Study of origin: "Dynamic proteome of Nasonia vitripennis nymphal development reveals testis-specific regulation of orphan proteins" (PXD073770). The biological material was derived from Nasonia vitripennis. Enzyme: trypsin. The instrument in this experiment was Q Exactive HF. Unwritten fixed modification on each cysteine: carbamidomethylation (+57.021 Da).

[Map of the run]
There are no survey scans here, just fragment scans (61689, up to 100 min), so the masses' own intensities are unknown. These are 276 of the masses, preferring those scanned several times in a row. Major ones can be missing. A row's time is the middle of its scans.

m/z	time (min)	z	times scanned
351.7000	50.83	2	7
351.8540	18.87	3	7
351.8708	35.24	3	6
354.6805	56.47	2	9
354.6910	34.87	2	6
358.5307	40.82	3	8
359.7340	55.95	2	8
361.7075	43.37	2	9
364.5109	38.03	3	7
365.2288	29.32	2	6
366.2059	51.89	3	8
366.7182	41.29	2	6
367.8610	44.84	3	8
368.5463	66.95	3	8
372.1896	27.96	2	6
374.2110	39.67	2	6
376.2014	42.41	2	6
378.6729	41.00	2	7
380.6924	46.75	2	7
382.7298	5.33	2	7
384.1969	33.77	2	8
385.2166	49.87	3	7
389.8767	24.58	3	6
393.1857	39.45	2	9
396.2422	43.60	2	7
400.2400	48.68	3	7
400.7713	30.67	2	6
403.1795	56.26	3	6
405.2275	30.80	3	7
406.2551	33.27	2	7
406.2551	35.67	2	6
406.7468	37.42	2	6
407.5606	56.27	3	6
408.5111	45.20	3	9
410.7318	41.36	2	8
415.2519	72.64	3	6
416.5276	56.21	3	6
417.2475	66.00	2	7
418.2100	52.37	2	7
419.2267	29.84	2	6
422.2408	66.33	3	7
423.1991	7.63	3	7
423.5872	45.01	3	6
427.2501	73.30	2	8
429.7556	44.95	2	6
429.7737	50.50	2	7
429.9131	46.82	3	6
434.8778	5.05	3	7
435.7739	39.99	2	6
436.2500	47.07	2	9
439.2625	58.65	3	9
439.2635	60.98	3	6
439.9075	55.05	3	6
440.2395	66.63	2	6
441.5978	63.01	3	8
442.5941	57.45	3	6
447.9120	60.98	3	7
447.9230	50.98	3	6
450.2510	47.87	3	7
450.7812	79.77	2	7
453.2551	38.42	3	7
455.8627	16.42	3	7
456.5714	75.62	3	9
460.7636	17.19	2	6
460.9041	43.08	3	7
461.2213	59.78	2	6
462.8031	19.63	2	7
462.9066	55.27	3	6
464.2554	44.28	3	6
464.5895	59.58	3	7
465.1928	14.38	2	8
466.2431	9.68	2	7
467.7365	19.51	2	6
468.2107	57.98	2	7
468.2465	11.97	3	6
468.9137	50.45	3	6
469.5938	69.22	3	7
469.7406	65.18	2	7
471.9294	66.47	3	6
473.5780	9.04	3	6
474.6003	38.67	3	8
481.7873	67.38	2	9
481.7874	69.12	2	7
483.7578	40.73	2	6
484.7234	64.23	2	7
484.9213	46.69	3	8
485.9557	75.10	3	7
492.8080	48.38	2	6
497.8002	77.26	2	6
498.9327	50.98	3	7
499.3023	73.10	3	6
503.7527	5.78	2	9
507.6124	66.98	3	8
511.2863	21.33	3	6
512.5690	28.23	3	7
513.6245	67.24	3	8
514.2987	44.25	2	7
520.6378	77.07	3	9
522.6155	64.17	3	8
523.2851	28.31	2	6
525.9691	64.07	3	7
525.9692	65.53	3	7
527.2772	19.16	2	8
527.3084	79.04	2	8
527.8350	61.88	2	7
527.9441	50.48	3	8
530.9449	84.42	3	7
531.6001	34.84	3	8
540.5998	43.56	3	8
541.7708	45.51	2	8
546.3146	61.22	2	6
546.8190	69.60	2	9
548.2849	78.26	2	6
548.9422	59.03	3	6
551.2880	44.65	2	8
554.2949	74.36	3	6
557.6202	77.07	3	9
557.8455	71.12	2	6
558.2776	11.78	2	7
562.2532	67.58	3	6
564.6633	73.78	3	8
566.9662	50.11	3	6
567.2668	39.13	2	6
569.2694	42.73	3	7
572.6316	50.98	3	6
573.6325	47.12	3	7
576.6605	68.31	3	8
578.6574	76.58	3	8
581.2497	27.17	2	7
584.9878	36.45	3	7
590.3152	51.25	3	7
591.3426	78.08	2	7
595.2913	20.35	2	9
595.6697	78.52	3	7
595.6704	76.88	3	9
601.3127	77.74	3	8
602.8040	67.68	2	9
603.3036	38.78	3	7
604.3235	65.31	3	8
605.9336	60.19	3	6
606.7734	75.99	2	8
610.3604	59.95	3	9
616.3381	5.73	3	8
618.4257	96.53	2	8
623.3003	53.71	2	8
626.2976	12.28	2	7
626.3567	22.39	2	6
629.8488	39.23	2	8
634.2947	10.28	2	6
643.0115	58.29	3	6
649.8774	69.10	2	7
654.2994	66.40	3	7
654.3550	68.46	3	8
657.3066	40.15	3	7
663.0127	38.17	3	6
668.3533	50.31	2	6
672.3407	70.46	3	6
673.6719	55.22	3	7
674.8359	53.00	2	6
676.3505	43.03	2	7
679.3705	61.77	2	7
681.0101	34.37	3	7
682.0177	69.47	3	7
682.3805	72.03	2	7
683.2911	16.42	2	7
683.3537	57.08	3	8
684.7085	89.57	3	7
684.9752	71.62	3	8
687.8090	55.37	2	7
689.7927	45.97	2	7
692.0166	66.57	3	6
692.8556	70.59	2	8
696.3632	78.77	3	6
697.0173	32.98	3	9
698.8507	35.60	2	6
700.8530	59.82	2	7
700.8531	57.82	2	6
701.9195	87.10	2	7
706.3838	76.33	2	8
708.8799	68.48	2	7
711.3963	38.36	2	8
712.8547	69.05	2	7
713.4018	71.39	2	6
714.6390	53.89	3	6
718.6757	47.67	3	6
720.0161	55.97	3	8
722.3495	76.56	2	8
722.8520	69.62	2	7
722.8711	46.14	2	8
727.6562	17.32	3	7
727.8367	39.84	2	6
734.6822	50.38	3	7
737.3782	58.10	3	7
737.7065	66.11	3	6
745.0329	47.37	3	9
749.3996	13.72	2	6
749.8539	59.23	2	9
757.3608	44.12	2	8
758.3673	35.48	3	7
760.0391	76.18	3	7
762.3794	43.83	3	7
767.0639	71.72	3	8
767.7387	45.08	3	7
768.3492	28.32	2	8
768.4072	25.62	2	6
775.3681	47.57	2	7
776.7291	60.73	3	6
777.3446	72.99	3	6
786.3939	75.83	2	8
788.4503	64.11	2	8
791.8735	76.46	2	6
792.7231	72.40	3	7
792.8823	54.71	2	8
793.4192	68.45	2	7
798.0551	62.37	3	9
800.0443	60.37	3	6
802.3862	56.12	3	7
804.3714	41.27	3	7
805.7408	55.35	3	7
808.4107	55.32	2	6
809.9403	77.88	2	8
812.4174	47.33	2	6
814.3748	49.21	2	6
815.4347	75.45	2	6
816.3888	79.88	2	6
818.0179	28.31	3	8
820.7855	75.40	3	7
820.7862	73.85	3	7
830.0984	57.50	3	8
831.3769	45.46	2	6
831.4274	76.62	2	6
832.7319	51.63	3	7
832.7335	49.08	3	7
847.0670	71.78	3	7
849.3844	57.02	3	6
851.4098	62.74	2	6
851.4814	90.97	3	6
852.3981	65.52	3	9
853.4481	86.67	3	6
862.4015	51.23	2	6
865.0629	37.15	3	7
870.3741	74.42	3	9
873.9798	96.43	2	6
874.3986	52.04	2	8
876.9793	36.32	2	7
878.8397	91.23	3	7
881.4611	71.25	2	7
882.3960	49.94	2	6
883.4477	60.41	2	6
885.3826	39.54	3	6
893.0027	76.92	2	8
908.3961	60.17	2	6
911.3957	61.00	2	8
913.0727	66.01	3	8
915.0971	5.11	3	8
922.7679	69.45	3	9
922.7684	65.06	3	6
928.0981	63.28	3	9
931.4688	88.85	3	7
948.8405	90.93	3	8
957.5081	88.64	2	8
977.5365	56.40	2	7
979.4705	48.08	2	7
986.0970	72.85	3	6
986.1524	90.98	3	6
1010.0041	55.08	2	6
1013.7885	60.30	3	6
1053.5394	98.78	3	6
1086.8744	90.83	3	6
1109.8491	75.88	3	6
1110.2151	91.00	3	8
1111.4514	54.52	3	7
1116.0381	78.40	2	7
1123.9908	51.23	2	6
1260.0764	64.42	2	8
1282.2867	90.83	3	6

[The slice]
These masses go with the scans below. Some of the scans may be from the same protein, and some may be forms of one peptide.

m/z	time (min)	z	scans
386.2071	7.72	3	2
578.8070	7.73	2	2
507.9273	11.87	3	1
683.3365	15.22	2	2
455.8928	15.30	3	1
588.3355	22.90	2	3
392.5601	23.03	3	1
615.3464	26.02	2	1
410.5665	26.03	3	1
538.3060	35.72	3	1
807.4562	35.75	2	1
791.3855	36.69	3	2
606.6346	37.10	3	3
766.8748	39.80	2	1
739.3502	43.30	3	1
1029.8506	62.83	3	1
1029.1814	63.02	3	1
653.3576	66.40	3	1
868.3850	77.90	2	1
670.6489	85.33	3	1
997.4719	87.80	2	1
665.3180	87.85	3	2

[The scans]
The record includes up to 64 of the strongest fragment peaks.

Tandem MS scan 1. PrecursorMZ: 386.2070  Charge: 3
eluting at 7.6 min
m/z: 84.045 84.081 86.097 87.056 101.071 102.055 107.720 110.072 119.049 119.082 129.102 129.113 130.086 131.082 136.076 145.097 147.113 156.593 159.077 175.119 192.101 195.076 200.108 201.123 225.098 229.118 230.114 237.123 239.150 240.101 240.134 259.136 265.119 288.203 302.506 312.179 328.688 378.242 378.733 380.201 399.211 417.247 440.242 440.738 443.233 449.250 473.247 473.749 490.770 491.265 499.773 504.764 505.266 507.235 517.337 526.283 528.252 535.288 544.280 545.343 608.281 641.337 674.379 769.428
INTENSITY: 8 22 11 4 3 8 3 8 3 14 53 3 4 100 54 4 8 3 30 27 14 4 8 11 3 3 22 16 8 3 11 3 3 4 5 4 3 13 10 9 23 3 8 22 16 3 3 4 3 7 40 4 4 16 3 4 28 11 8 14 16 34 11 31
Interpretation: SATQKLESHR
Probability: 99%
Source protein: Myosin heavy chain, non-muscle (A0A7M7PWB7)
Assigned peaks: {"175.119": "y1", "312.179": "y2", "156.593": "y2++", "399.211": "y3", "200.108": "y3++", "528.252": "y4", "641.337": "y5", "769.428": "y6", "449.250": "y7++", "499.773": "y8++", "535.288": "y9++", "159.077": "b2", "440.242": "y7-H2O++", "440.738": "y7-NH3++", "490.770": "y8-H2O++", "491.265": "y8-NH3++", "526.283": "y9-H2O++", "131.082": "a2", "380.201": "p-H2O+++", "225.098": "int(SH)", "230.114": "int(TQ)", "84.045": "E-H2O immonium", "84.081": "K-NH3 immonium", "86.097": "L/I immonium", "101.071": "Q immonium", "102.055": "E immonium", "110.072": "H immonium", "129.113": "R immonium"}

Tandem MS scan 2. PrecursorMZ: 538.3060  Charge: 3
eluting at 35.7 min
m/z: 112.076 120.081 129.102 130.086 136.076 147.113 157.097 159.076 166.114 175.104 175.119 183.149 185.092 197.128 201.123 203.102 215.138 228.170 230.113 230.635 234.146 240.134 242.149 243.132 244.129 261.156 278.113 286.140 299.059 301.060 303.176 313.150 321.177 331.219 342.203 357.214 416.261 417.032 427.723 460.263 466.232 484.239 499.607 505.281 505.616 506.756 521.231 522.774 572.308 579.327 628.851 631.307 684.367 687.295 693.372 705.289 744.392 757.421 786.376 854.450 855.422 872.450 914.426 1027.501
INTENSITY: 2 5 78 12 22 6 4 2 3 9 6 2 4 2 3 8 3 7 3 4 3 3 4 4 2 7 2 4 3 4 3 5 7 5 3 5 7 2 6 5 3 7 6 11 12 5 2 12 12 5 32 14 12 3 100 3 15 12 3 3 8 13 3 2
Interpretation: VKELVLQVEDERR
Probability: 99%
Source protein: Myosin heavy chain, non-muscle (A0A7M7PWB7)
Assigned peaks: {"175.119": "y1", "331.219": "y2", "166.114": "y2++", "460.263": "y3", "230.635": "y3++", "466.232": "y7++", "522.774": "y8++", "572.308": "y9++", "628.851": "y10++", "693.372": "y11++", "757.421": "y12++", "505.281": "y12+++", "228.170": "b2", "357.214": "b3", "786.376": "y6-NH3", "914.426": "y7-NH3", "684.367": "y11-H2O++", "215.138": "int(EL-CO)", "242.149": "int(LQ)", "243.132": "int(EL)", "342.203": "int(ELV)", "505.616": "y12+++ iso1"}
Probable second peptide in the scan: TTQIFYSSK [z=2] - y1 147.113, b2 203.102, y2 234.146, y3 321.177, y4 484.239, y5 631.307, y6 744.392, y7 872.450

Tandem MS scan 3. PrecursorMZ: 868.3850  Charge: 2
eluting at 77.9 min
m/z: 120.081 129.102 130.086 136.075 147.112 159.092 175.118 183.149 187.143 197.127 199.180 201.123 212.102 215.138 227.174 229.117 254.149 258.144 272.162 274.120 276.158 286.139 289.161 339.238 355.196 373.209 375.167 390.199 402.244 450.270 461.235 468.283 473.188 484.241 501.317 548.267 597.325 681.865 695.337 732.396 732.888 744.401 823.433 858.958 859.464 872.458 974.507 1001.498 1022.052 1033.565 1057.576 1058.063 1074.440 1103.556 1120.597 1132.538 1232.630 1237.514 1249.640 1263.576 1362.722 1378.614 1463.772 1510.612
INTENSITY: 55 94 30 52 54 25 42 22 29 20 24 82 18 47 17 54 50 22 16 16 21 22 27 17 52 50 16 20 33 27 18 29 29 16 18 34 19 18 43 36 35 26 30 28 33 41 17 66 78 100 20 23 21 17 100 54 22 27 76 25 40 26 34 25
Interpretation: DLEDMMEQNEVLNR
Probability: 99%
Source protein: Myosin heavy chain, non-muscle (A0A7M7PWB7)
Assigned peaks: {"175.118": "y1", "289.161": "y2", "402.244": "y3", "501.317": "y4", "744.401": "y6", "872.458": "y7", "1001.498": "y8", "1132.538": "y9", "1263.576": "y10", "1378.614": "y11", "229.117": "b2", "473.188": "b4", "201.123": "a2"}

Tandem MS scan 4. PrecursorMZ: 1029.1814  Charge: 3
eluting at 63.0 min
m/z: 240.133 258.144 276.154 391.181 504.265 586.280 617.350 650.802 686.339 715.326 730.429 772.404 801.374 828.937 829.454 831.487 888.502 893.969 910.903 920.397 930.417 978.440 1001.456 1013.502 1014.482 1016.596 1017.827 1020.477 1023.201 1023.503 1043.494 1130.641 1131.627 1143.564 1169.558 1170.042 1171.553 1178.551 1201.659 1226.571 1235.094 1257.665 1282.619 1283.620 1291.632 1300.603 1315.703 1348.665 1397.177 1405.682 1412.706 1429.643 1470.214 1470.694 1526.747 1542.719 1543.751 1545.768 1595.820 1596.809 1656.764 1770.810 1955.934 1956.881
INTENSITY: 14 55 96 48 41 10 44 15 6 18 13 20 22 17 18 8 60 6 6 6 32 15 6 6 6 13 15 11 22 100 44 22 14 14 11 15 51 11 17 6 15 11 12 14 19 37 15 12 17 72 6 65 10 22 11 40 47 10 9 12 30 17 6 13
Interpretation: VAETERDELQEELNNNANKGTILLDEK
Probability: 99%
Source protein: Myosin heavy chain, non-muscle (A0A7M7PWB7)
Assigned peaks: {"276.154": "y2", "391.181": "y3", "504.265": "y4", "617.350": "y5", "730.429": "y6", "831.487": "y7", "888.502": "y8", "1016.596": "y9", "1130.641": "y10", "1201.659": "y11", "1315.703": "y12", "772.404": "y14++", "828.937": "y15++", "686.339": "b6", "801.374": "b7", "930.417": "b8", "1043.494": "b9", "1171.553": "b10", "586.280": "b10++", "1300.603": "b11", "650.802": "b11++", "1429.643": "b12", "715.326": "b12++", "1542.719": "b13", "1656.764": "b14", "1770.810": "b15", "978.440": "b17++", "1178.551": "b21++", "1235.094": "b22++", "1291.632": "b23++", "1405.682": "b25++", "1470.214": "b26++", "258.144": "y2-H2O", "1013.502": "y18-NH3++", "1169.558": "b21-H2O++", "1170.042": "b21-NH3++", "1226.571": "b22-NH3++", "1282.619": "b23-H2O++", "1397.177": "b25-NH3++", "1143.564": "a10", "1023.503": "p-NH3+++"}

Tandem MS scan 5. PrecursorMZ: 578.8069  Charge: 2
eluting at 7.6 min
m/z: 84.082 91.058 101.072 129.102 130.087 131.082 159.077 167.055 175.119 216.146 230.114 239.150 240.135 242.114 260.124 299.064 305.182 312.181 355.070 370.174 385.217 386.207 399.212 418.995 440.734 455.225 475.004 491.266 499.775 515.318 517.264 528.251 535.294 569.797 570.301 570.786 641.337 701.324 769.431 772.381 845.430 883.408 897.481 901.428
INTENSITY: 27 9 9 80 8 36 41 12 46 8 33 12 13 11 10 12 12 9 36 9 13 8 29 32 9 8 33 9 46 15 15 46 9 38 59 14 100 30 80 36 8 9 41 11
The same neutral mass as scan 1, at another charge and at about the same time. The peaks in common include that scan's y1, y2, y3, y4, y5, y6, y8++ and y9++.
Interpretation: SATQKLESHR
Probability: 99%
Source protein: Myosin heavy chain, non-muscle (A0A7M7PWB7)
Assigned peaks: {"175.119": "y1", "312.181": "y2", "399.212": "y3", "528.251": "y4", "641.337": "y5", "769.431": "y6", "385.217": "y6++", "897.481": "y7", "499.775": "y8++", "535.294": "y9++", "159.077": "b2", "260.124": "b3", "845.430": "b8", "440.734": "y7-NH3++", "491.266": "y8-NH3++", "242.114": "b3-H2O", "370.174": "b4-H2O", "131.082": "a2", "569.797": "p-H2O++", "570.301": "p-NH3++", "230.114": "int(TQ)", "84.082": "K-NH3 immonium", "101.072": "Q immonium"}
Probable second peptide in the scan: KQEPSAPDASK [z=2] - y3 305.182, y5 517.264, y8 772.381, y9 901.428

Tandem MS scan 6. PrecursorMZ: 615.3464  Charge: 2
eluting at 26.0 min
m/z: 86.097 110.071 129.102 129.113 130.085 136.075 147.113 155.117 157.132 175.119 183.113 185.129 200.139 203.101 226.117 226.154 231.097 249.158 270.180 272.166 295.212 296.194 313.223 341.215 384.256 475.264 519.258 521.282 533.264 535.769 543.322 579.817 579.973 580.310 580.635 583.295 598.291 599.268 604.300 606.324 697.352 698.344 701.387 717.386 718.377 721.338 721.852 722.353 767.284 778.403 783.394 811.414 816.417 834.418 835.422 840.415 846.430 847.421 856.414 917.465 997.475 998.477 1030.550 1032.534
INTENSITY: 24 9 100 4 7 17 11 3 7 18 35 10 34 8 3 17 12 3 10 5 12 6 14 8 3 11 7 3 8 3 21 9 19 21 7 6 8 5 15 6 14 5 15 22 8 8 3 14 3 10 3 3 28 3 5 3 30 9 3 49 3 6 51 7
Interpretation: AKLAELETAQR
Probability: 99%
Source protein: Myosin heavy chain, non-muscle (A0A7M7PWB7)
Assigned peaks: {"175.119": "y1", "475.264": "y4", "604.300": "y5", "717.386": "y6", "846.430": "y7", "917.465": "y8", "1030.550": "y9", "200.139": "b2", "313.223": "b3", "384.256": "b4", "183.113": "b2-NH3", "295.212": "b3-H2O", "296.194": "b3-NH3", "86.097": "L/I immonium", "129.113": "R immonium"}

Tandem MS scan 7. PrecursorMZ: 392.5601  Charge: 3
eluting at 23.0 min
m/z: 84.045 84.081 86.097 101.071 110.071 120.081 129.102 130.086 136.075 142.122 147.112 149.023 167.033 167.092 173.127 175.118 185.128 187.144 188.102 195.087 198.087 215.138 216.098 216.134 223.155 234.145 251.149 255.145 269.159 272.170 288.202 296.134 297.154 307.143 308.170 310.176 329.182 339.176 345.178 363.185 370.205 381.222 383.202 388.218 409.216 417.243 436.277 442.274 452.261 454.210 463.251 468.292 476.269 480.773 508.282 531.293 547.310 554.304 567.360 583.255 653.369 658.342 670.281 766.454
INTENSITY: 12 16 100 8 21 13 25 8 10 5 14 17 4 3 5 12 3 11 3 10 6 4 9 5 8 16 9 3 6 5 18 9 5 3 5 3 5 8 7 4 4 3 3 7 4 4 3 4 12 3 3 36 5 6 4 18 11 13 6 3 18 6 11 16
Interpretation: SKATIQALESK
Probability: 99%
Source protein: Myosin heavy chain, non-muscle (A0A7M7PWB7)
Assigned peaks: {"147.112": "y1", "234.145": "y2", "363.185": "y3", "476.269": "y4", "547.310": "y5", "480.773": "y9++", "216.134": "b2", "388.218": "b4", "129.102": "y1-H2O", "130.086": "y1-NH3", "345.178": "y3-H2O", "658.342": "y6-NH3", "329.182": "y6-H2O++", "269.159": "b3-H2O", "370.205": "b4-H2O", "463.251": "b9-NH3++", "84.045": "E-H2O immonium", "84.081": "K-NH3 immonium", "86.097": "L/I immonium", "101.071": "Q immonium"}
Probable second peptide in the scan: ITGHLVHELR [z=3] - y1 175.118, b2 215.138, y2 288.202, b4 409.216, y3 417.243, y4 554.304, y5 653.369, y6 766.454

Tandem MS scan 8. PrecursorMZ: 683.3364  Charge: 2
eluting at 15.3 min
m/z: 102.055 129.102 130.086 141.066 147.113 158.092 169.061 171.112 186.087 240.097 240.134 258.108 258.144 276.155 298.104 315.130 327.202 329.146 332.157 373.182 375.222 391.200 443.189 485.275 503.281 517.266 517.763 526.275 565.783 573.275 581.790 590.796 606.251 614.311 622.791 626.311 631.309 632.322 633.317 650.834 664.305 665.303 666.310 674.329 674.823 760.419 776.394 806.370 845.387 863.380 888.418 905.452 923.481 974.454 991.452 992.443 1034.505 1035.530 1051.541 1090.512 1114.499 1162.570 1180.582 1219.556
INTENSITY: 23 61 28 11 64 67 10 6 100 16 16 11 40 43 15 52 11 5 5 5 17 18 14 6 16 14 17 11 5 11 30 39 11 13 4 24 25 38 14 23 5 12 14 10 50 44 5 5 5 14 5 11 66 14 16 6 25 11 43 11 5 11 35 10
Interpretation: NAEQYKEQVEK
Probability: 99%
Source protein: Myosin heavy chain, non-muscle (A0A7M7PWB7)
Assigned peaks: {"147.113": "y1", "276.155": "y2", "375.222": "y3", "503.281": "y4", "632.322": "y5", "760.419": "y6", "923.481": "y7", "1051.541": "y8", "526.275": "y8++", "1180.582": "y9", "590.796": "y9++", "626.311": "y10++", "186.087": "b2", "315.130": "b3", "443.189": "b4", "606.251": "b5", "863.380": "b7", "991.452": "b8", "1090.512": "b9", "1219.556": "b10", "129.102": "y1-H2O", "130.086": "y1-NH3", "258.144": "y2-H2O", "485.275": "y4-H2O", "614.311": "y5-H2O", "1034.505": "y8-NH3", "517.266": "y8-H2O++", "517.763": "y8-NH3++", "1162.570": "y9-H2O", "581.790": "y9-H2O++", "169.061": "b2-NH3", "298.104": "b3-NH3", "845.387": "b7-H2O", "158.092": "a2", "674.329": "p-H2O++", "674.823": "p-NH3++", "240.097": "int(EQ-H2O)", "258.108": "int(EQ)", "329.146": "int(AEQ)", "102.055": "E immonium"}

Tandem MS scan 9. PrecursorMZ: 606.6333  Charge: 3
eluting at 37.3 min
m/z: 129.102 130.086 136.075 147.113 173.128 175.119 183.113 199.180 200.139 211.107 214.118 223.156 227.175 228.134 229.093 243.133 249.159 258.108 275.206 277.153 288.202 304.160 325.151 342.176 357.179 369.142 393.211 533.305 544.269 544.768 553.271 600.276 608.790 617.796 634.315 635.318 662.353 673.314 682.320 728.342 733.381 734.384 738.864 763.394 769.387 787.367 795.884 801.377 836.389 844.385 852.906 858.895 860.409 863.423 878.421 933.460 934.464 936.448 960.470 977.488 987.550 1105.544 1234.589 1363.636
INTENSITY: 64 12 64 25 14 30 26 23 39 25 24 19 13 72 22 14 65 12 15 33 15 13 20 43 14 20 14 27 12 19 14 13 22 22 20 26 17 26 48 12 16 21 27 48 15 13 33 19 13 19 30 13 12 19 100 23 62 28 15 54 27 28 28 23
Interpretation: INNLEEQVDTETKER
Probability: 99%
Source protein: Myosin heavy chain, non-muscle (A0A7M7PWB7)
Assigned peaks: {"175.119": "y1", "304.160": "y2", "533.305": "y4", "662.353": "y5", "763.394": "y6", "878.421": "y7", "977.488": "y8", "1105.544": "y9", "553.271": "y9++", "1234.589": "y10", "617.796": "y10++", "1363.636": "y11", "682.320": "y11++", "738.864": "y12++", "795.884": "y13++", "852.906": "y14++", "228.134": "b2", "342.176": "b3", "860.409": "y7-H2O", "960.470": "y8-NH3", "544.269": "y9-H2O++", "544.768": "y9-NH3++", "608.790": "y10-H2O++", "673.314": "y11-H2O++", "787.367": "y13-NH3++", "844.385": "y14-NH3++", "211.107": "b2-NH3", "325.151": "b3-NH3", "200.139": "a2", "229.093": "int(NN)", "243.133": "int(LE)", "258.108": "int(EQ)", "357.179": "int(NLE)"}

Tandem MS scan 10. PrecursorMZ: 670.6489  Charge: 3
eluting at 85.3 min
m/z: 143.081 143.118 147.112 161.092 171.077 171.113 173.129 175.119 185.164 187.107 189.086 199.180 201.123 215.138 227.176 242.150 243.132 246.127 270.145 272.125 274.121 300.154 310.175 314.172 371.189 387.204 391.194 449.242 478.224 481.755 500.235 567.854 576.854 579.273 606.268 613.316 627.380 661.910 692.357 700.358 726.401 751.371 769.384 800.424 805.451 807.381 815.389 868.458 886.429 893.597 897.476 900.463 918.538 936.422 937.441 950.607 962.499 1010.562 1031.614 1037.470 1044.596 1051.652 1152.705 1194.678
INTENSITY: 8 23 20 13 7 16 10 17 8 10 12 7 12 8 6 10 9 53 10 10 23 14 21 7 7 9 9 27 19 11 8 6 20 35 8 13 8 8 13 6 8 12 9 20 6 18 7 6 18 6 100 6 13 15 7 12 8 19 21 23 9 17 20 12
Interpretation: GLEADVM(ox)QLTEDLTSSER
Probability: 99%
Source protein: Myosin heavy chain, non-muscle (A0A7M7PWB7)
Assigned peaks: {"175.119": "y1", "391.194": "y3", "478.224": "y4", "579.273": "y5", "692.357": "y6", "807.381": "y7", "936.422": "y8", "1037.470": "y9", "171.113": "b2", "300.154": "b3", "371.189": "b4", "143.118": "a2", "314.172": "int(LEA)"}
Probable second peptide in the scan: CLIEALDAILPPSRPTDK [z=3] - y1 147.112, b2 274.121, b3 387.204, y7 800.424, b7 815.389, b8 886.429, y8 897.476, y9 1010.562, y11 1194.678

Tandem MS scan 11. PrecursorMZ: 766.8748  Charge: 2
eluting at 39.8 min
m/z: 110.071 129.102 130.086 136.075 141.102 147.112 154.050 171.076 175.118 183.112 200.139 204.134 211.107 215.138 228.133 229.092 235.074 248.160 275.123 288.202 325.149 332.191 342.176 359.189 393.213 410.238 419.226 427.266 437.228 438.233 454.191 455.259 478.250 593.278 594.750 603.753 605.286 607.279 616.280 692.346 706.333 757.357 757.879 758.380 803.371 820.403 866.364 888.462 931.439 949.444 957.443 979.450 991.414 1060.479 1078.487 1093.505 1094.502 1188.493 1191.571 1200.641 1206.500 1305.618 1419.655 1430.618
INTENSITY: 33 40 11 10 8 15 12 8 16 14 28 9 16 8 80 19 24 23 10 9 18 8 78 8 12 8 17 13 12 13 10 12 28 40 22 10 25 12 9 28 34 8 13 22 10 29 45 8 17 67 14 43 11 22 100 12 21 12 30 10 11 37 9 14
Against scan 9, this peptide measures about 285.14 Da lighter. The peaks in common include scan 9's b2 and b3. Moved by the same mass: that scan's y4 to 248.160 (y2 here), y6 to 478.250 (y4 here), y7 to 593.278 (y5 here), y8 to 692.346 (y6 here), y9 to 820.403 (y7 here).
Interpretation: INNLEEQVDTETK
Probability: 99%
Source protein: Myosin heavy chain, non-muscle (A0A7M7PWB7)
Assigned peaks: {"147.112": "y1", "248.160": "y2", "478.250": "y4", "593.278": "y5", "692.346": "y6", "820.403": "y7", "949.444": "y8", "1078.487": "y9", "1191.571": "y10", "1305.618": "y11", "1419.655": "y12", "228.133": "b2", "342.176": "b3", "455.259": "b4", "129.102": "y1-H2O", "130.086": "y1-NH3", "359.189": "y3-H2O", "803.371": "y7-NH3", "931.439": "y8-H2O", "1060.479": "y9-H2O", "211.107": "b2-NH3", "325.149": "b3-NH3", "438.233": "b4-NH3", "200.139": "a2", "427.266": "a4", "229.092": "int(NN)"}

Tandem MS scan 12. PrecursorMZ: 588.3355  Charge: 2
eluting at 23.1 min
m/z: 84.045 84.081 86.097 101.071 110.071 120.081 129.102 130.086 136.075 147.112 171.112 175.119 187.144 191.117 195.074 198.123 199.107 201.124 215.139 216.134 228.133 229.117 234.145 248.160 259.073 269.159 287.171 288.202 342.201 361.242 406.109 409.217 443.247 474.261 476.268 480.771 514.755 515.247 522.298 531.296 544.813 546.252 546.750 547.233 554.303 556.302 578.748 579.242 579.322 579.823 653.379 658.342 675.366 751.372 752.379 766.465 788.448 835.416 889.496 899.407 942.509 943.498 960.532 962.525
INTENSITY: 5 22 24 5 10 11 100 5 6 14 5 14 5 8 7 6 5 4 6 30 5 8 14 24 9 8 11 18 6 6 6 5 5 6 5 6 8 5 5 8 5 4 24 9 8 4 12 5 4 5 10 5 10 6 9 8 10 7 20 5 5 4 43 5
The same neutral mass as scan 7, at another charge and at about the same time. Shared peaks include that scan's b2, y1, y2, y4 and y9++.
Interpretation: SKATIQALESK
Probability: 99%
Source protein: Myosin heavy chain, non-muscle (A0A7M7PWB7)
Assigned peaks: {"147.112": "y1", "234.145": "y2", "476.268": "y4", "675.366": "y6", "788.448": "y7", "889.496": "y8", "960.532": "y9", "480.771": "y9++", "544.813": "y10++", "216.134": "b2", "287.171": "b3", "129.102": "y1-H2O", "130.086": "y1-NH3", "658.342": "y6-NH3", "943.498": "y9-NH3", "198.123": "b2-H2O", "199.107": "b2-NH3", "269.159": "b3-H2O", "579.322": "p-H2O++", "579.823": "p-NH3++", "84.045": "E-H2O immonium", "84.081": "K-NH3 immonium", "86.097": "L/I immonium", "101.071": "Q immonium"}

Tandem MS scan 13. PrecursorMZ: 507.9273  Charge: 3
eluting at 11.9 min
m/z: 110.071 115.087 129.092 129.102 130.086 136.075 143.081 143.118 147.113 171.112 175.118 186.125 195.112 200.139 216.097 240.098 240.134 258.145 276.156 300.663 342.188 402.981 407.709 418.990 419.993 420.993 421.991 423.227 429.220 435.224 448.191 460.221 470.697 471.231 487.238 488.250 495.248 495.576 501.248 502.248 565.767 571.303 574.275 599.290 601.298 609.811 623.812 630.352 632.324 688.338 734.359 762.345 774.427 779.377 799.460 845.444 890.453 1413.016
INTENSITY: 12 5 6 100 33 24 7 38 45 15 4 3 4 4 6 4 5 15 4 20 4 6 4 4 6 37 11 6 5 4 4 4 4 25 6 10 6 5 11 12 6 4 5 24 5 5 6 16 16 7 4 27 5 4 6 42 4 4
Against scan 8, this peptide measures about 156.10 Da heavier. The peaks in common include that scan's y1, y2 and y5. Shifted by that mass: that scan's b2 to 342.188 (b3 here), b3 to 471.231 (b4 here), b4 to 599.290 (b5 here), b5 to 762.345 (b6 here).
Interpretation: RNAEQYKEQVEK
Probability: 99%
Source protein: Myosin heavy chain, non-muscle (A0A7M7PWB7)
Assigned peaks: {"147.113": "y1", "276.156": "y2", "632.324": "y5", "342.188": "b3", "471.231": "b4", "599.290": "b5", "762.345": "b6", "890.453": "b7", "574.275": "b9++", "623.812": "b10++", "688.338": "b11++", "129.102": "y1-H2O", "130.086": "y1-NH3", "258.145": "y2-H2O", "501.248": "b8-H2O++", "565.767": "b9-NH3++", "734.359": "a6", "502.248": "p-NH3+++", "136.075": "Y immonium"}

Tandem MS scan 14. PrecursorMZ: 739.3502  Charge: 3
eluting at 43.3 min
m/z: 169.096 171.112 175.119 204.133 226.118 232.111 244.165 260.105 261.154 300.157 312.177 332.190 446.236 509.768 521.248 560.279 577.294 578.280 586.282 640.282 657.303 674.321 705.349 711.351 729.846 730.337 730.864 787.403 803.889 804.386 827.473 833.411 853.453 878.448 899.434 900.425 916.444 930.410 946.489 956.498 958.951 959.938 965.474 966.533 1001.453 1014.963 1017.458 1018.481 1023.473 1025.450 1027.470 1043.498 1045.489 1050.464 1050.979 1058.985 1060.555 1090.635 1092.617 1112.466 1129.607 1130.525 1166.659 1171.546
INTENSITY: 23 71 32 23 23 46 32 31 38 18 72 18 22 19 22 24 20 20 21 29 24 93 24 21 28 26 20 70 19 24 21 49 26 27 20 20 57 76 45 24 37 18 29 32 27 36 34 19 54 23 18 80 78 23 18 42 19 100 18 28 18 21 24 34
Compared with scan 4, the neutral mass is about 869.49 Da lighter. Shared peaks include scan 4's b8, b9, b10 and b10++. Moved by the same mass: that scan's y10 to 261.154 (y2 here).
Interpretation: VAETERDELQEELNNNANK
Probability: 99%
Source protein: Myosin heavy chain, non-muscle (A0A7M7PWB7)
Assigned peaks: {"261.154": "y2", "332.190": "y3", "446.236": "y4", "560.279": "y5", "674.321": "y6", "787.403": "y7", "916.444": "y8", "1045.489": "y9", "958.951": "y16++", "1023.473": "y17++", "1058.985": "y18++", "171.112": "b2", "300.157": "b3", "930.410": "b8", "1043.498": "b9", "1171.546": "b10", "586.282": "b10++", "657.303": "y6-NH3", "899.434": "y8-NH3", "1027.470": "y9-H2O", "578.280": "y10-H2O++", "1014.963": "y17-NH3++", "1050.464": "y18-NH3++"}

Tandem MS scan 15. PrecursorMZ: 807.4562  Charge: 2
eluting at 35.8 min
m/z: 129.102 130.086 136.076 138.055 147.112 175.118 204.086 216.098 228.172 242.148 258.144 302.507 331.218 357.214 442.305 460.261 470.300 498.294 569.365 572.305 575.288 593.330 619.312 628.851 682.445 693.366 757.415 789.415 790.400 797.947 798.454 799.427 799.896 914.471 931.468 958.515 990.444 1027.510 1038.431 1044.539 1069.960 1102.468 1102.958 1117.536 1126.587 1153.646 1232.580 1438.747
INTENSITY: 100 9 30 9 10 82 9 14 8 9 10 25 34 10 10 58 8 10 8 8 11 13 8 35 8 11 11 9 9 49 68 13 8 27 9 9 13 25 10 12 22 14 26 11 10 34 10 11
Interpretation: VKELVLQVEDERR isolated at M+1
Probability: 99%
Source protein: Myosin heavy chain, non-muscle (A0A7M7PWB7)
Assigned peaks: {"175.118": "y1", "331.218": "y2", "460.261": "y3", "575.288": "y4", "931.468": "y7", "1044.539": "y8", "572.305": "y9++", "628.851": "y10++", "693.366": "y11++", "757.415": "y12++", "228.172": "b2", "357.214": "b3", "470.300": "b4", "569.365": "b5", "682.445": "b6", "1153.646": "b10", "1027.510": "y8-NH3", "1126.587": "y9-NH3", "442.305": "a4", "797.947": "p-H2O++", "798.454": "p-NH3++", "242.148": "int(LQ)", "258.144": "int(KE)"}

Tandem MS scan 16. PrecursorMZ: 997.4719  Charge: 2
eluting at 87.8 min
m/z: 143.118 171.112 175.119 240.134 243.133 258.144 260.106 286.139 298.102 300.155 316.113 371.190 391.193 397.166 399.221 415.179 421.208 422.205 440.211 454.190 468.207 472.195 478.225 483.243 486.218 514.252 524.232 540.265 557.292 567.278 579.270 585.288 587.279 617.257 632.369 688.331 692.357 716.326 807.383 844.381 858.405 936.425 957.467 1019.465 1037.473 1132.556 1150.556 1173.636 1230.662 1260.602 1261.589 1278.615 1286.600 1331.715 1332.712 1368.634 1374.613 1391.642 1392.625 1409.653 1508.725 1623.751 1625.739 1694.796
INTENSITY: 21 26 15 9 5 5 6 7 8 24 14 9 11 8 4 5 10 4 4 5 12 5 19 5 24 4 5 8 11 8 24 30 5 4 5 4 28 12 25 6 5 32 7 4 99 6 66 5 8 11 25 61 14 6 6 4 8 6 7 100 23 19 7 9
Relative to scan 10, this peptide measures about 16.00 Da lighter. Shared peaks include scan 10's y1, y3, y4, y5, y6, y7, y8 and y9.
Interpretation: GLEADVMQLTEDLTSSER
Probability: 99%
Source protein: Myosin heavy chain, non-muscle (A0A7M7PWB7)
Assigned peaks: {"175.119": "y1", "391.193": "y3", "478.225": "y4", "579.270": "y5", "692.357": "y6", "807.383": "y7", "936.425": "y8", "1037.473": "y9", "1150.556": "y10", "1278.615": "y11", "1409.653": "y12", "1508.725": "y13", "1623.751": "y14", "1694.796": "y15", "171.112": "b2", "300.155": "b3", "371.190": "b4", "486.218": "b5", "585.288": "b6", "716.326": "b7", "844.381": "b8", "957.467": "b9", "1019.465": "y9-H2O", "1260.602": "y11-H2O", "1261.589": "y11-NH3", "1391.642": "y12-H2O", "1392.625": "y12-NH3", "468.207": "b5-H2O", "567.278": "b6-H2O", "143.118": "a2", "557.292": "a6", "688.331": "a7", "243.133": "int(LE)", "260.106": "int(MQ)", "286.139": "int(ADV)", "298.102": "int(EAD-H2O)", "316.113": "int(EAD)", "415.179": "int(EADV)"}

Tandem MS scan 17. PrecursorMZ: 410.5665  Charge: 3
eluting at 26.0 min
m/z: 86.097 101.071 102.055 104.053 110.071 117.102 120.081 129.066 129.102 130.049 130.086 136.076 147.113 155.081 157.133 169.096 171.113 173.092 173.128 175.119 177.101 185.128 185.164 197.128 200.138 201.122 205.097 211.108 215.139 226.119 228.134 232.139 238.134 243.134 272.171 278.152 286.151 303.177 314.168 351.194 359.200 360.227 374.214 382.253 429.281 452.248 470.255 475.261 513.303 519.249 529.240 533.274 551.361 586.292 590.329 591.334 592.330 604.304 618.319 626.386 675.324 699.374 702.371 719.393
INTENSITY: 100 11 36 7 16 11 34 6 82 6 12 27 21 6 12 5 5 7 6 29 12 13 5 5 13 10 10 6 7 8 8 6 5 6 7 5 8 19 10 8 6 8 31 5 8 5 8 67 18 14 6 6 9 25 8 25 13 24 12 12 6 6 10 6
Same neutral mass as scan 6, at another charge and at about the same time. The peaks in common include that scan's b2, y1, y4 and y5.
Interpretation: AKLAELETAQR
Probability: 99%
Source protein: Myosin heavy chain, non-muscle (A0A7M7PWB7)
Assigned peaks: {"175.119": "y1", "303.177": "y2", "374.214": "y3", "475.261": "y4", "238.134": "y4++", "604.304": "y5", "359.200": "y6++", "200.138": "b2", "513.303": "b5", "626.386": "b6", "286.151": "y2-NH3", "586.292": "y5-H2O", "699.374": "y6-H2O", "314.168": "int(LAE)", "86.097": "L/I immonium", "101.071": "Q immonium", "102.055": "E immonium"}

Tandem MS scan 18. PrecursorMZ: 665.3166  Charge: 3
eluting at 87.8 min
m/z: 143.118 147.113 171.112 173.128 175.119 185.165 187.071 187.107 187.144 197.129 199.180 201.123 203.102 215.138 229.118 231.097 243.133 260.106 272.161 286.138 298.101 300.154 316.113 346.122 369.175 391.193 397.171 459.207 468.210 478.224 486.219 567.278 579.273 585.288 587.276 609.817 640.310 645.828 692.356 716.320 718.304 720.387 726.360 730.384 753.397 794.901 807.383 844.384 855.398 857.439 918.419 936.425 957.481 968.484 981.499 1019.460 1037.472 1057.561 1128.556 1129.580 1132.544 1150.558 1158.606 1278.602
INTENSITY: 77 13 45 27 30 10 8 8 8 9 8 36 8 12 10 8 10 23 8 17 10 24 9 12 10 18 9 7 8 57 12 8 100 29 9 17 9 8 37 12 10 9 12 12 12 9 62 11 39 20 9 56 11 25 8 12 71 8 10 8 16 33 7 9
The same neutral mass as scan 16, in a different charge state and at about the same time. Shared peaks include that scan's y3, y4, y5, y6, y7, y8, y9 and y10.
Interpretation: GLEADVMQLTEDLTSSER
Probability: 99%
Source protein: Myosin heavy chain, non-muscle (A0A7M7PWB7)
Assigned peaks: {"175.119": "y1", "391.193": "y3", "478.224": "y4", "579.273": "y5", "692.356": "y6", "807.383": "y7", "936.425": "y8", "1037.472": "y9", "1150.558": "y10", "171.112": "b2", "300.154": "b3", "486.219": "b5", "585.288": "b6", "716.320": "b7", "844.384": "b8", "918.419": "y8-H2O", "1019.460": "y9-H2O", "1132.544": "y10-H2O", "468.210": "b5-H2O", "567.278": "b6-H2O", "143.118": "a2", "272.161": "a3", "187.071": "int(AD)", "187.144": "int(LT-CO)", "197.129": "int(LT-H2O)", "201.123": "int(DL-CO)", "203.102": "int(TE-CO)", "215.138": "int(LT)", "229.118": "int(DL)", "231.097": "int(TE)", "243.133": "int(LE)", "260.106": "int(MQ)", "286.138": "int(ADV)", "298.101": "int(EAD-H2O)", "316.113": "int(EAD)", "346.122": "int(TED)", "459.207": "int(LTED)"}

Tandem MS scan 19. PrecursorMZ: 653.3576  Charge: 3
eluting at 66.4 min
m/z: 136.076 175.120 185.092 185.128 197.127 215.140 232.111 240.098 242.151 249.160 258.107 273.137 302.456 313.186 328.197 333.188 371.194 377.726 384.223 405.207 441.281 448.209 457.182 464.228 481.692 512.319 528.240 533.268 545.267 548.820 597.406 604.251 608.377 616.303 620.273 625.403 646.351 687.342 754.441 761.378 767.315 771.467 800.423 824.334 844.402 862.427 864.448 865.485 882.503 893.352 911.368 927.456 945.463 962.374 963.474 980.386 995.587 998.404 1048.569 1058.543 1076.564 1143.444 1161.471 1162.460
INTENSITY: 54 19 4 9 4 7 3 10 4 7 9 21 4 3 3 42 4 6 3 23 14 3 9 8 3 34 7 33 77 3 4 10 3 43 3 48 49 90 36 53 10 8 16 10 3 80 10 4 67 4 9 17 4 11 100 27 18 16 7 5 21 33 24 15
Interpretation: KAQLAIEQLTTDLQTER
Probability: 99%
Source protein: Myosin heavy chain, non-muscle (A0A7M7PWB7)
Assigned peaks: {"175.120": "y1", "405.207": "y3", "533.268": "y4", "646.351": "y5", "761.378": "y6", "862.427": "y7", "963.474": "y8", "1076.564": "y9", "328.197": "b3", "441.281": "b4", "512.319": "b5", "625.403": "b6", "754.441": "b7", "377.726": "b7++", "882.503": "b8", "995.587": "b9", "548.820": "b10++", "945.463": "y8-H2O", "1058.543": "y9-H2O", "608.377": "b6-NH3", "865.485": "b8-NH3", "597.406": "a6", "185.128": "int(LA)", "197.127": "int(LT-H2O)", "215.140": "int(LT)", "240.098": "int(EQ-H2O)", "242.151": "int(QL)", "258.107": "int(EQ)", "313.186": "int(AQL)", "371.194": "int(IEQ)", "384.223": "int(AQLA)"}
Probable second peptide in the scan: DFGHFYGSSYIAAPDGTR [z=3] - y3 333.188, b4 457.182, y5 545.267, b5 604.251, y6 616.303, y7 687.342, b6 767.315, y8 800.423, b7 824.334, b8 911.368, b9 998.404

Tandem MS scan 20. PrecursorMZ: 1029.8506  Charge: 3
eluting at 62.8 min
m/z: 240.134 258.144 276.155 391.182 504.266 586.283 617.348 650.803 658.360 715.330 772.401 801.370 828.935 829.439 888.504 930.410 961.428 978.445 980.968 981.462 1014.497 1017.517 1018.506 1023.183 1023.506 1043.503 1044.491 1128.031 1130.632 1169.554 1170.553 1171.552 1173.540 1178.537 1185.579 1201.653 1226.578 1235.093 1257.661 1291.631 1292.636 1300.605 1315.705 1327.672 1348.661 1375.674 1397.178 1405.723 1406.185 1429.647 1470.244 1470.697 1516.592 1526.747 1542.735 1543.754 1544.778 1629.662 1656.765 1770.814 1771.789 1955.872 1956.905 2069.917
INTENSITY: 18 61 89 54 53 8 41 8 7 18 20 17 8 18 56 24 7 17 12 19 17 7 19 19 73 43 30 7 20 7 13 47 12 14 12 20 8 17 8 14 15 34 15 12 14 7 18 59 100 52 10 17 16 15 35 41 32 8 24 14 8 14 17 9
Interpretation: VAETERDELQEELNNNANKGTILLDEK isolated at M+2
Probability: 98%
Source protein: Myosin heavy chain, non-muscle (A0A7M7PWB7)
Assigned peaks: {"276.155": "y2", "391.182": "y3", "504.266": "y4", "617.348": "y5", "888.504": "y8", "1130.632": "y10", "1315.705": "y12", "658.360": "y12++", "772.401": "y14++", "828.935": "y15++", "801.370": "b7", "930.410": "b8", "1043.503": "b9", "1171.552": "b10", "586.283": "b10++", "1300.605": "b11", "650.803": "b11++", "1429.647": "b12", "715.330": "b12++", "1542.735": "b13", "1656.765": "b14", "1770.814": "b15", "1955.872": "b17", "978.445": "b17++", "2069.917": "b18", "1128.031": "b20++", "1178.537": "b21++", "1235.093": "b22++", "1291.631": "b23++", "258.144": "y2-H2O", "1169.554": "b21-H2O++", "1226.578": "b22-NH3++", "1397.178": "b25-NH3++", "1023.183": "p-H2O+++", "1023.506": "p-NH3+++", "829.439": "y15++ iso1"}

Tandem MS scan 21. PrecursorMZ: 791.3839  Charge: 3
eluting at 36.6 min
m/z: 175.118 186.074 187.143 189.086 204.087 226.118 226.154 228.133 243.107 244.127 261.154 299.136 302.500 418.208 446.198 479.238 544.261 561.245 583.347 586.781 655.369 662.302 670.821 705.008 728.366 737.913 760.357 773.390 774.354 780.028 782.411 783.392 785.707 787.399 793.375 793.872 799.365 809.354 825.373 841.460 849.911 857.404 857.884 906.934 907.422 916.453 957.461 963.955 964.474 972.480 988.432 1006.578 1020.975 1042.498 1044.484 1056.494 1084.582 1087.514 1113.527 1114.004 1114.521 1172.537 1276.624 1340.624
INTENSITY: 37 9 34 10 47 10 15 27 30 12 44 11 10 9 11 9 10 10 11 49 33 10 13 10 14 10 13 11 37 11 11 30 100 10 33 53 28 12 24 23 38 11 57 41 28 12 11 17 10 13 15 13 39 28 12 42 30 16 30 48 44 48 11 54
Interpretation: RVAETERDELQEELNNNANK
Probability: 90%
Source protein: Myosin heavy chain, non-muscle (A0A7M7PWB7)
Assigned peaks: {"261.154": "y2", "787.399": "y7", "957.461": "b8", "479.238": "b8++", "793.375": "b13++", "849.911": "b14++", "906.934": "b15++", "963.955": "b16++", "1020.975": "b17++", "1056.494": "b18++", "244.127": "y2-NH3", "785.707": "p-NH3+++", "793.872": "b13++ iso1"}

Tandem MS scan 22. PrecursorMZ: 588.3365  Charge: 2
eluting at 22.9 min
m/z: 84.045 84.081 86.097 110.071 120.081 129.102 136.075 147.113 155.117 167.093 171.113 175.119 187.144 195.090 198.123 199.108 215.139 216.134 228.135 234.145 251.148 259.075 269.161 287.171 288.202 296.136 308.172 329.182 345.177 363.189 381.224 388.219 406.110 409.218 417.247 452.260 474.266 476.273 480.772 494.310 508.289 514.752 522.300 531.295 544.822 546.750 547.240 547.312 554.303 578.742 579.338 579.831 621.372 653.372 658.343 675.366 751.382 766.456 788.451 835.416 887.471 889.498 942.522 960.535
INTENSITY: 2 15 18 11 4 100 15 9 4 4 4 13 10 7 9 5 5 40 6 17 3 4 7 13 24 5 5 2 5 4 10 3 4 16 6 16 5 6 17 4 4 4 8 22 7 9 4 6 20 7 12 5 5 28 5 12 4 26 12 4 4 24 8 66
Same neutral mass as scan 7, in a different charge state and at about the same time. Recurring here: scan 7's b2, b4, y1, y2, y3, y4, y5 and y9++.
Interpretation: SKATIQALESK
Probability: 99%
Source protein: Myosin heavy chain, non-muscle (A0A7M7PWB7)
Assigned peaks: {"147.113": "y1", "234.145": "y2", "363.189": "y3", "476.273": "y4", "547.312": "y5", "675.366": "y6", "788.451": "y7", "889.498": "y8", "960.535": "y9", "480.772": "y9++", "544.822": "y10++", "216.134": "b2", "287.171": "b3", "388.219": "b4", "942.522": "b9", "129.102": "y1-H2O", "345.177": "y3-H2O", "658.343": "y6-NH3", "329.182": "y6-H2O++", "198.123": "b2-H2O", "199.108": "b2-NH3", "269.161": "b3-H2O", "84.045": "E-H2O immonium", "84.081": "K-NH3 immonium", "86.097": "L/I immonium"}
Probable second peptide in the scan: ITGHLVHELR [z=2] - y1 175.119, b2 215.139, y2 288.202, b4 409.218, y3 417.247, b5 522.300, y4 554.303, b6 621.372, y5 653.372, y6 766.456, b8 887.471

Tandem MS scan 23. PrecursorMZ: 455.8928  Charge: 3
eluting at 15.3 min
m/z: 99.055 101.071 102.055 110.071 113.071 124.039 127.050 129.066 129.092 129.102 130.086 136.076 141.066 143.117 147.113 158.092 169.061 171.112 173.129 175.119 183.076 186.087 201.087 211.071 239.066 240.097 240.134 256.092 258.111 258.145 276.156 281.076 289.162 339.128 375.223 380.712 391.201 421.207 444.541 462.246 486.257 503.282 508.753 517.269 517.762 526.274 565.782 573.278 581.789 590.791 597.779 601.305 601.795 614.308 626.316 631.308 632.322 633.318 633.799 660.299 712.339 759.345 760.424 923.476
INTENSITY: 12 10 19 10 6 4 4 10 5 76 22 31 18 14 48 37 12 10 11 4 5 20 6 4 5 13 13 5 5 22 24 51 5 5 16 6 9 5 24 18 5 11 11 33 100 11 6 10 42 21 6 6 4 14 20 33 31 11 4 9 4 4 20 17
The same neutral mass as scan 8, in a different charge state and at about the same time. Recurring here: scan 8's y3, y4, y5, y6, y7, y8++, y9++ and y10++.
Interpretation: NAEQYKEQVEK
Probability: 99%
Source protein: Myosin heavy chain, non-muscle (A0A7M7PWB7)
Assigned peaks: {"147.113": "y1", "276.156": "y2", "375.223": "y3", "503.282": "y4", "632.322": "y5", "760.424": "y6", "380.712": "y6++", "923.476": "y7", "462.246": "y7++", "526.274": "y8++", "590.791": "y9++", "626.316": "y10++", "186.087": "b2", "129.102": "y1-H2O", "130.086": "y1-NH3", "258.145": "y2-H2O", "486.257": "y4-NH3", "614.308": "y5-H2O", "517.269": "y8-H2O++", "517.762": "y8-NH3++", "581.789": "y9-H2O++", "169.061": "b2-NH3", "158.092": "a2", "183.076": "int(AE-H2O)", "201.087": "int(AE)", "240.097": "int(EQ-H2O)", "258.111": "int(EQ)", "421.207": "int(YKE)", "101.071": "Q immonium", "102.055": "E immonium", "136.076": "Y immonium"}

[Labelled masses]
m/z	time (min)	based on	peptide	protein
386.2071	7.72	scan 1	SATQKLESHR	Myosin heavy chain, non-muscle (A0A7M7PWB7)
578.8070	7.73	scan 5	SATQKLESHR	Myosin heavy chain, non-muscle (A0A7M7PWB7)
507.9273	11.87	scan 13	RNAEQYKEQVEK	Myosin heavy chain, non-muscle (A0A7M7PWB7)
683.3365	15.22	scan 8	NAEQYKEQVEK	Myosin heavy chain, non-muscle (A0A7M7PWB7)
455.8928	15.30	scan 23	NAEQYKEQVEK	Myosin heavy chain, non-muscle (A0A7M7PWB7)
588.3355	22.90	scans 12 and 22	SKATIQALESK	Myosin heavy chain, non-muscle (A0A7M7PWB7)
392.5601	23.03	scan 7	SKATIQALESK	Myosin heavy chain, non-muscle (A0A7M7PWB7)
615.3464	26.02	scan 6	AKLAELETAQR	Myosin heavy chain, non-muscle (A0A7M7PWB7)
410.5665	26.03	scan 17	AKLAELETAQR	Myosin heavy chain, non-muscle (A0A7M7PWB7)
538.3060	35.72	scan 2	VKELVLQVEDERR	Myosin heavy chain, non-muscle (A0A7M7PWB7)
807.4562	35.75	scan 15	VKELVLQVEDERR isolated at M+1	Myosin heavy chain, non-muscle (A0A7M7PWB7)
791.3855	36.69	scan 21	RVAETERDELQEELNNNANK	Myosin heavy chain, non-muscle (A0A7M7PWB7)
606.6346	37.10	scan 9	INNLEEQVDTETKER	Myosin heavy chain, non-muscle (A0A7M7PWB7)
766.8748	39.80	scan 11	INNLEEQVDTETK	Myosin heavy chain, non-muscle (A0A7M7PWB7)
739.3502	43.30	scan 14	VAETERDELQEELNNNANK	Myosin heavy chain, non-muscle (A0A7M7PWB7)
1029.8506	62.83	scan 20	VAETERDELQEELNNNANKGTILLDEK isolated at M+2	Myosin heavy chain, non-muscle (A0A7M7PWB7)
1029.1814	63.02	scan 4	VAETERDELQEELNNNANKGTILLDEK	Myosin heavy chain, non-muscle (A0A7M7PWB7)
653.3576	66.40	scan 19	KAQLAIEQLTTDLQTER	Myosin heavy chain, non-muscle (A0A7M7PWB7)
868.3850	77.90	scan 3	DLEDMMEQNEVLNR	Myosin heavy chain, non-muscle (A0A7M7PWB7)
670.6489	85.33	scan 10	GLEADVM(ox)QLTEDLTSSER	Myosin heavy chain, non-muscle (A0A7M7PWB7)
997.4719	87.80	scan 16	GLEADVMQLTEDLTSSER	Myosin heavy chain, non-muscle (A0A7M7PWB7)
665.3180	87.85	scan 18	GLEADVMQLTEDLTSSER	Myosin heavy chain, non-muscle (A0A7M7PWB7)

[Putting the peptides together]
- Scans 1, 2, 3, 4, 5, 6, 7, 8, 9, 10, 11, 12, 13, 14, 15, 16, 17, 18, 19, 20, 21, 22 and 23: 14 peptides of Myosin heavy chain, non-muscle (A0A7M7PWB7). These scans cover residues 1695-1712, 1715-1742, 1772-1798, 1810-1820, 1823-1848, 1862-1885 and 1917-1930 of its 2009 residues.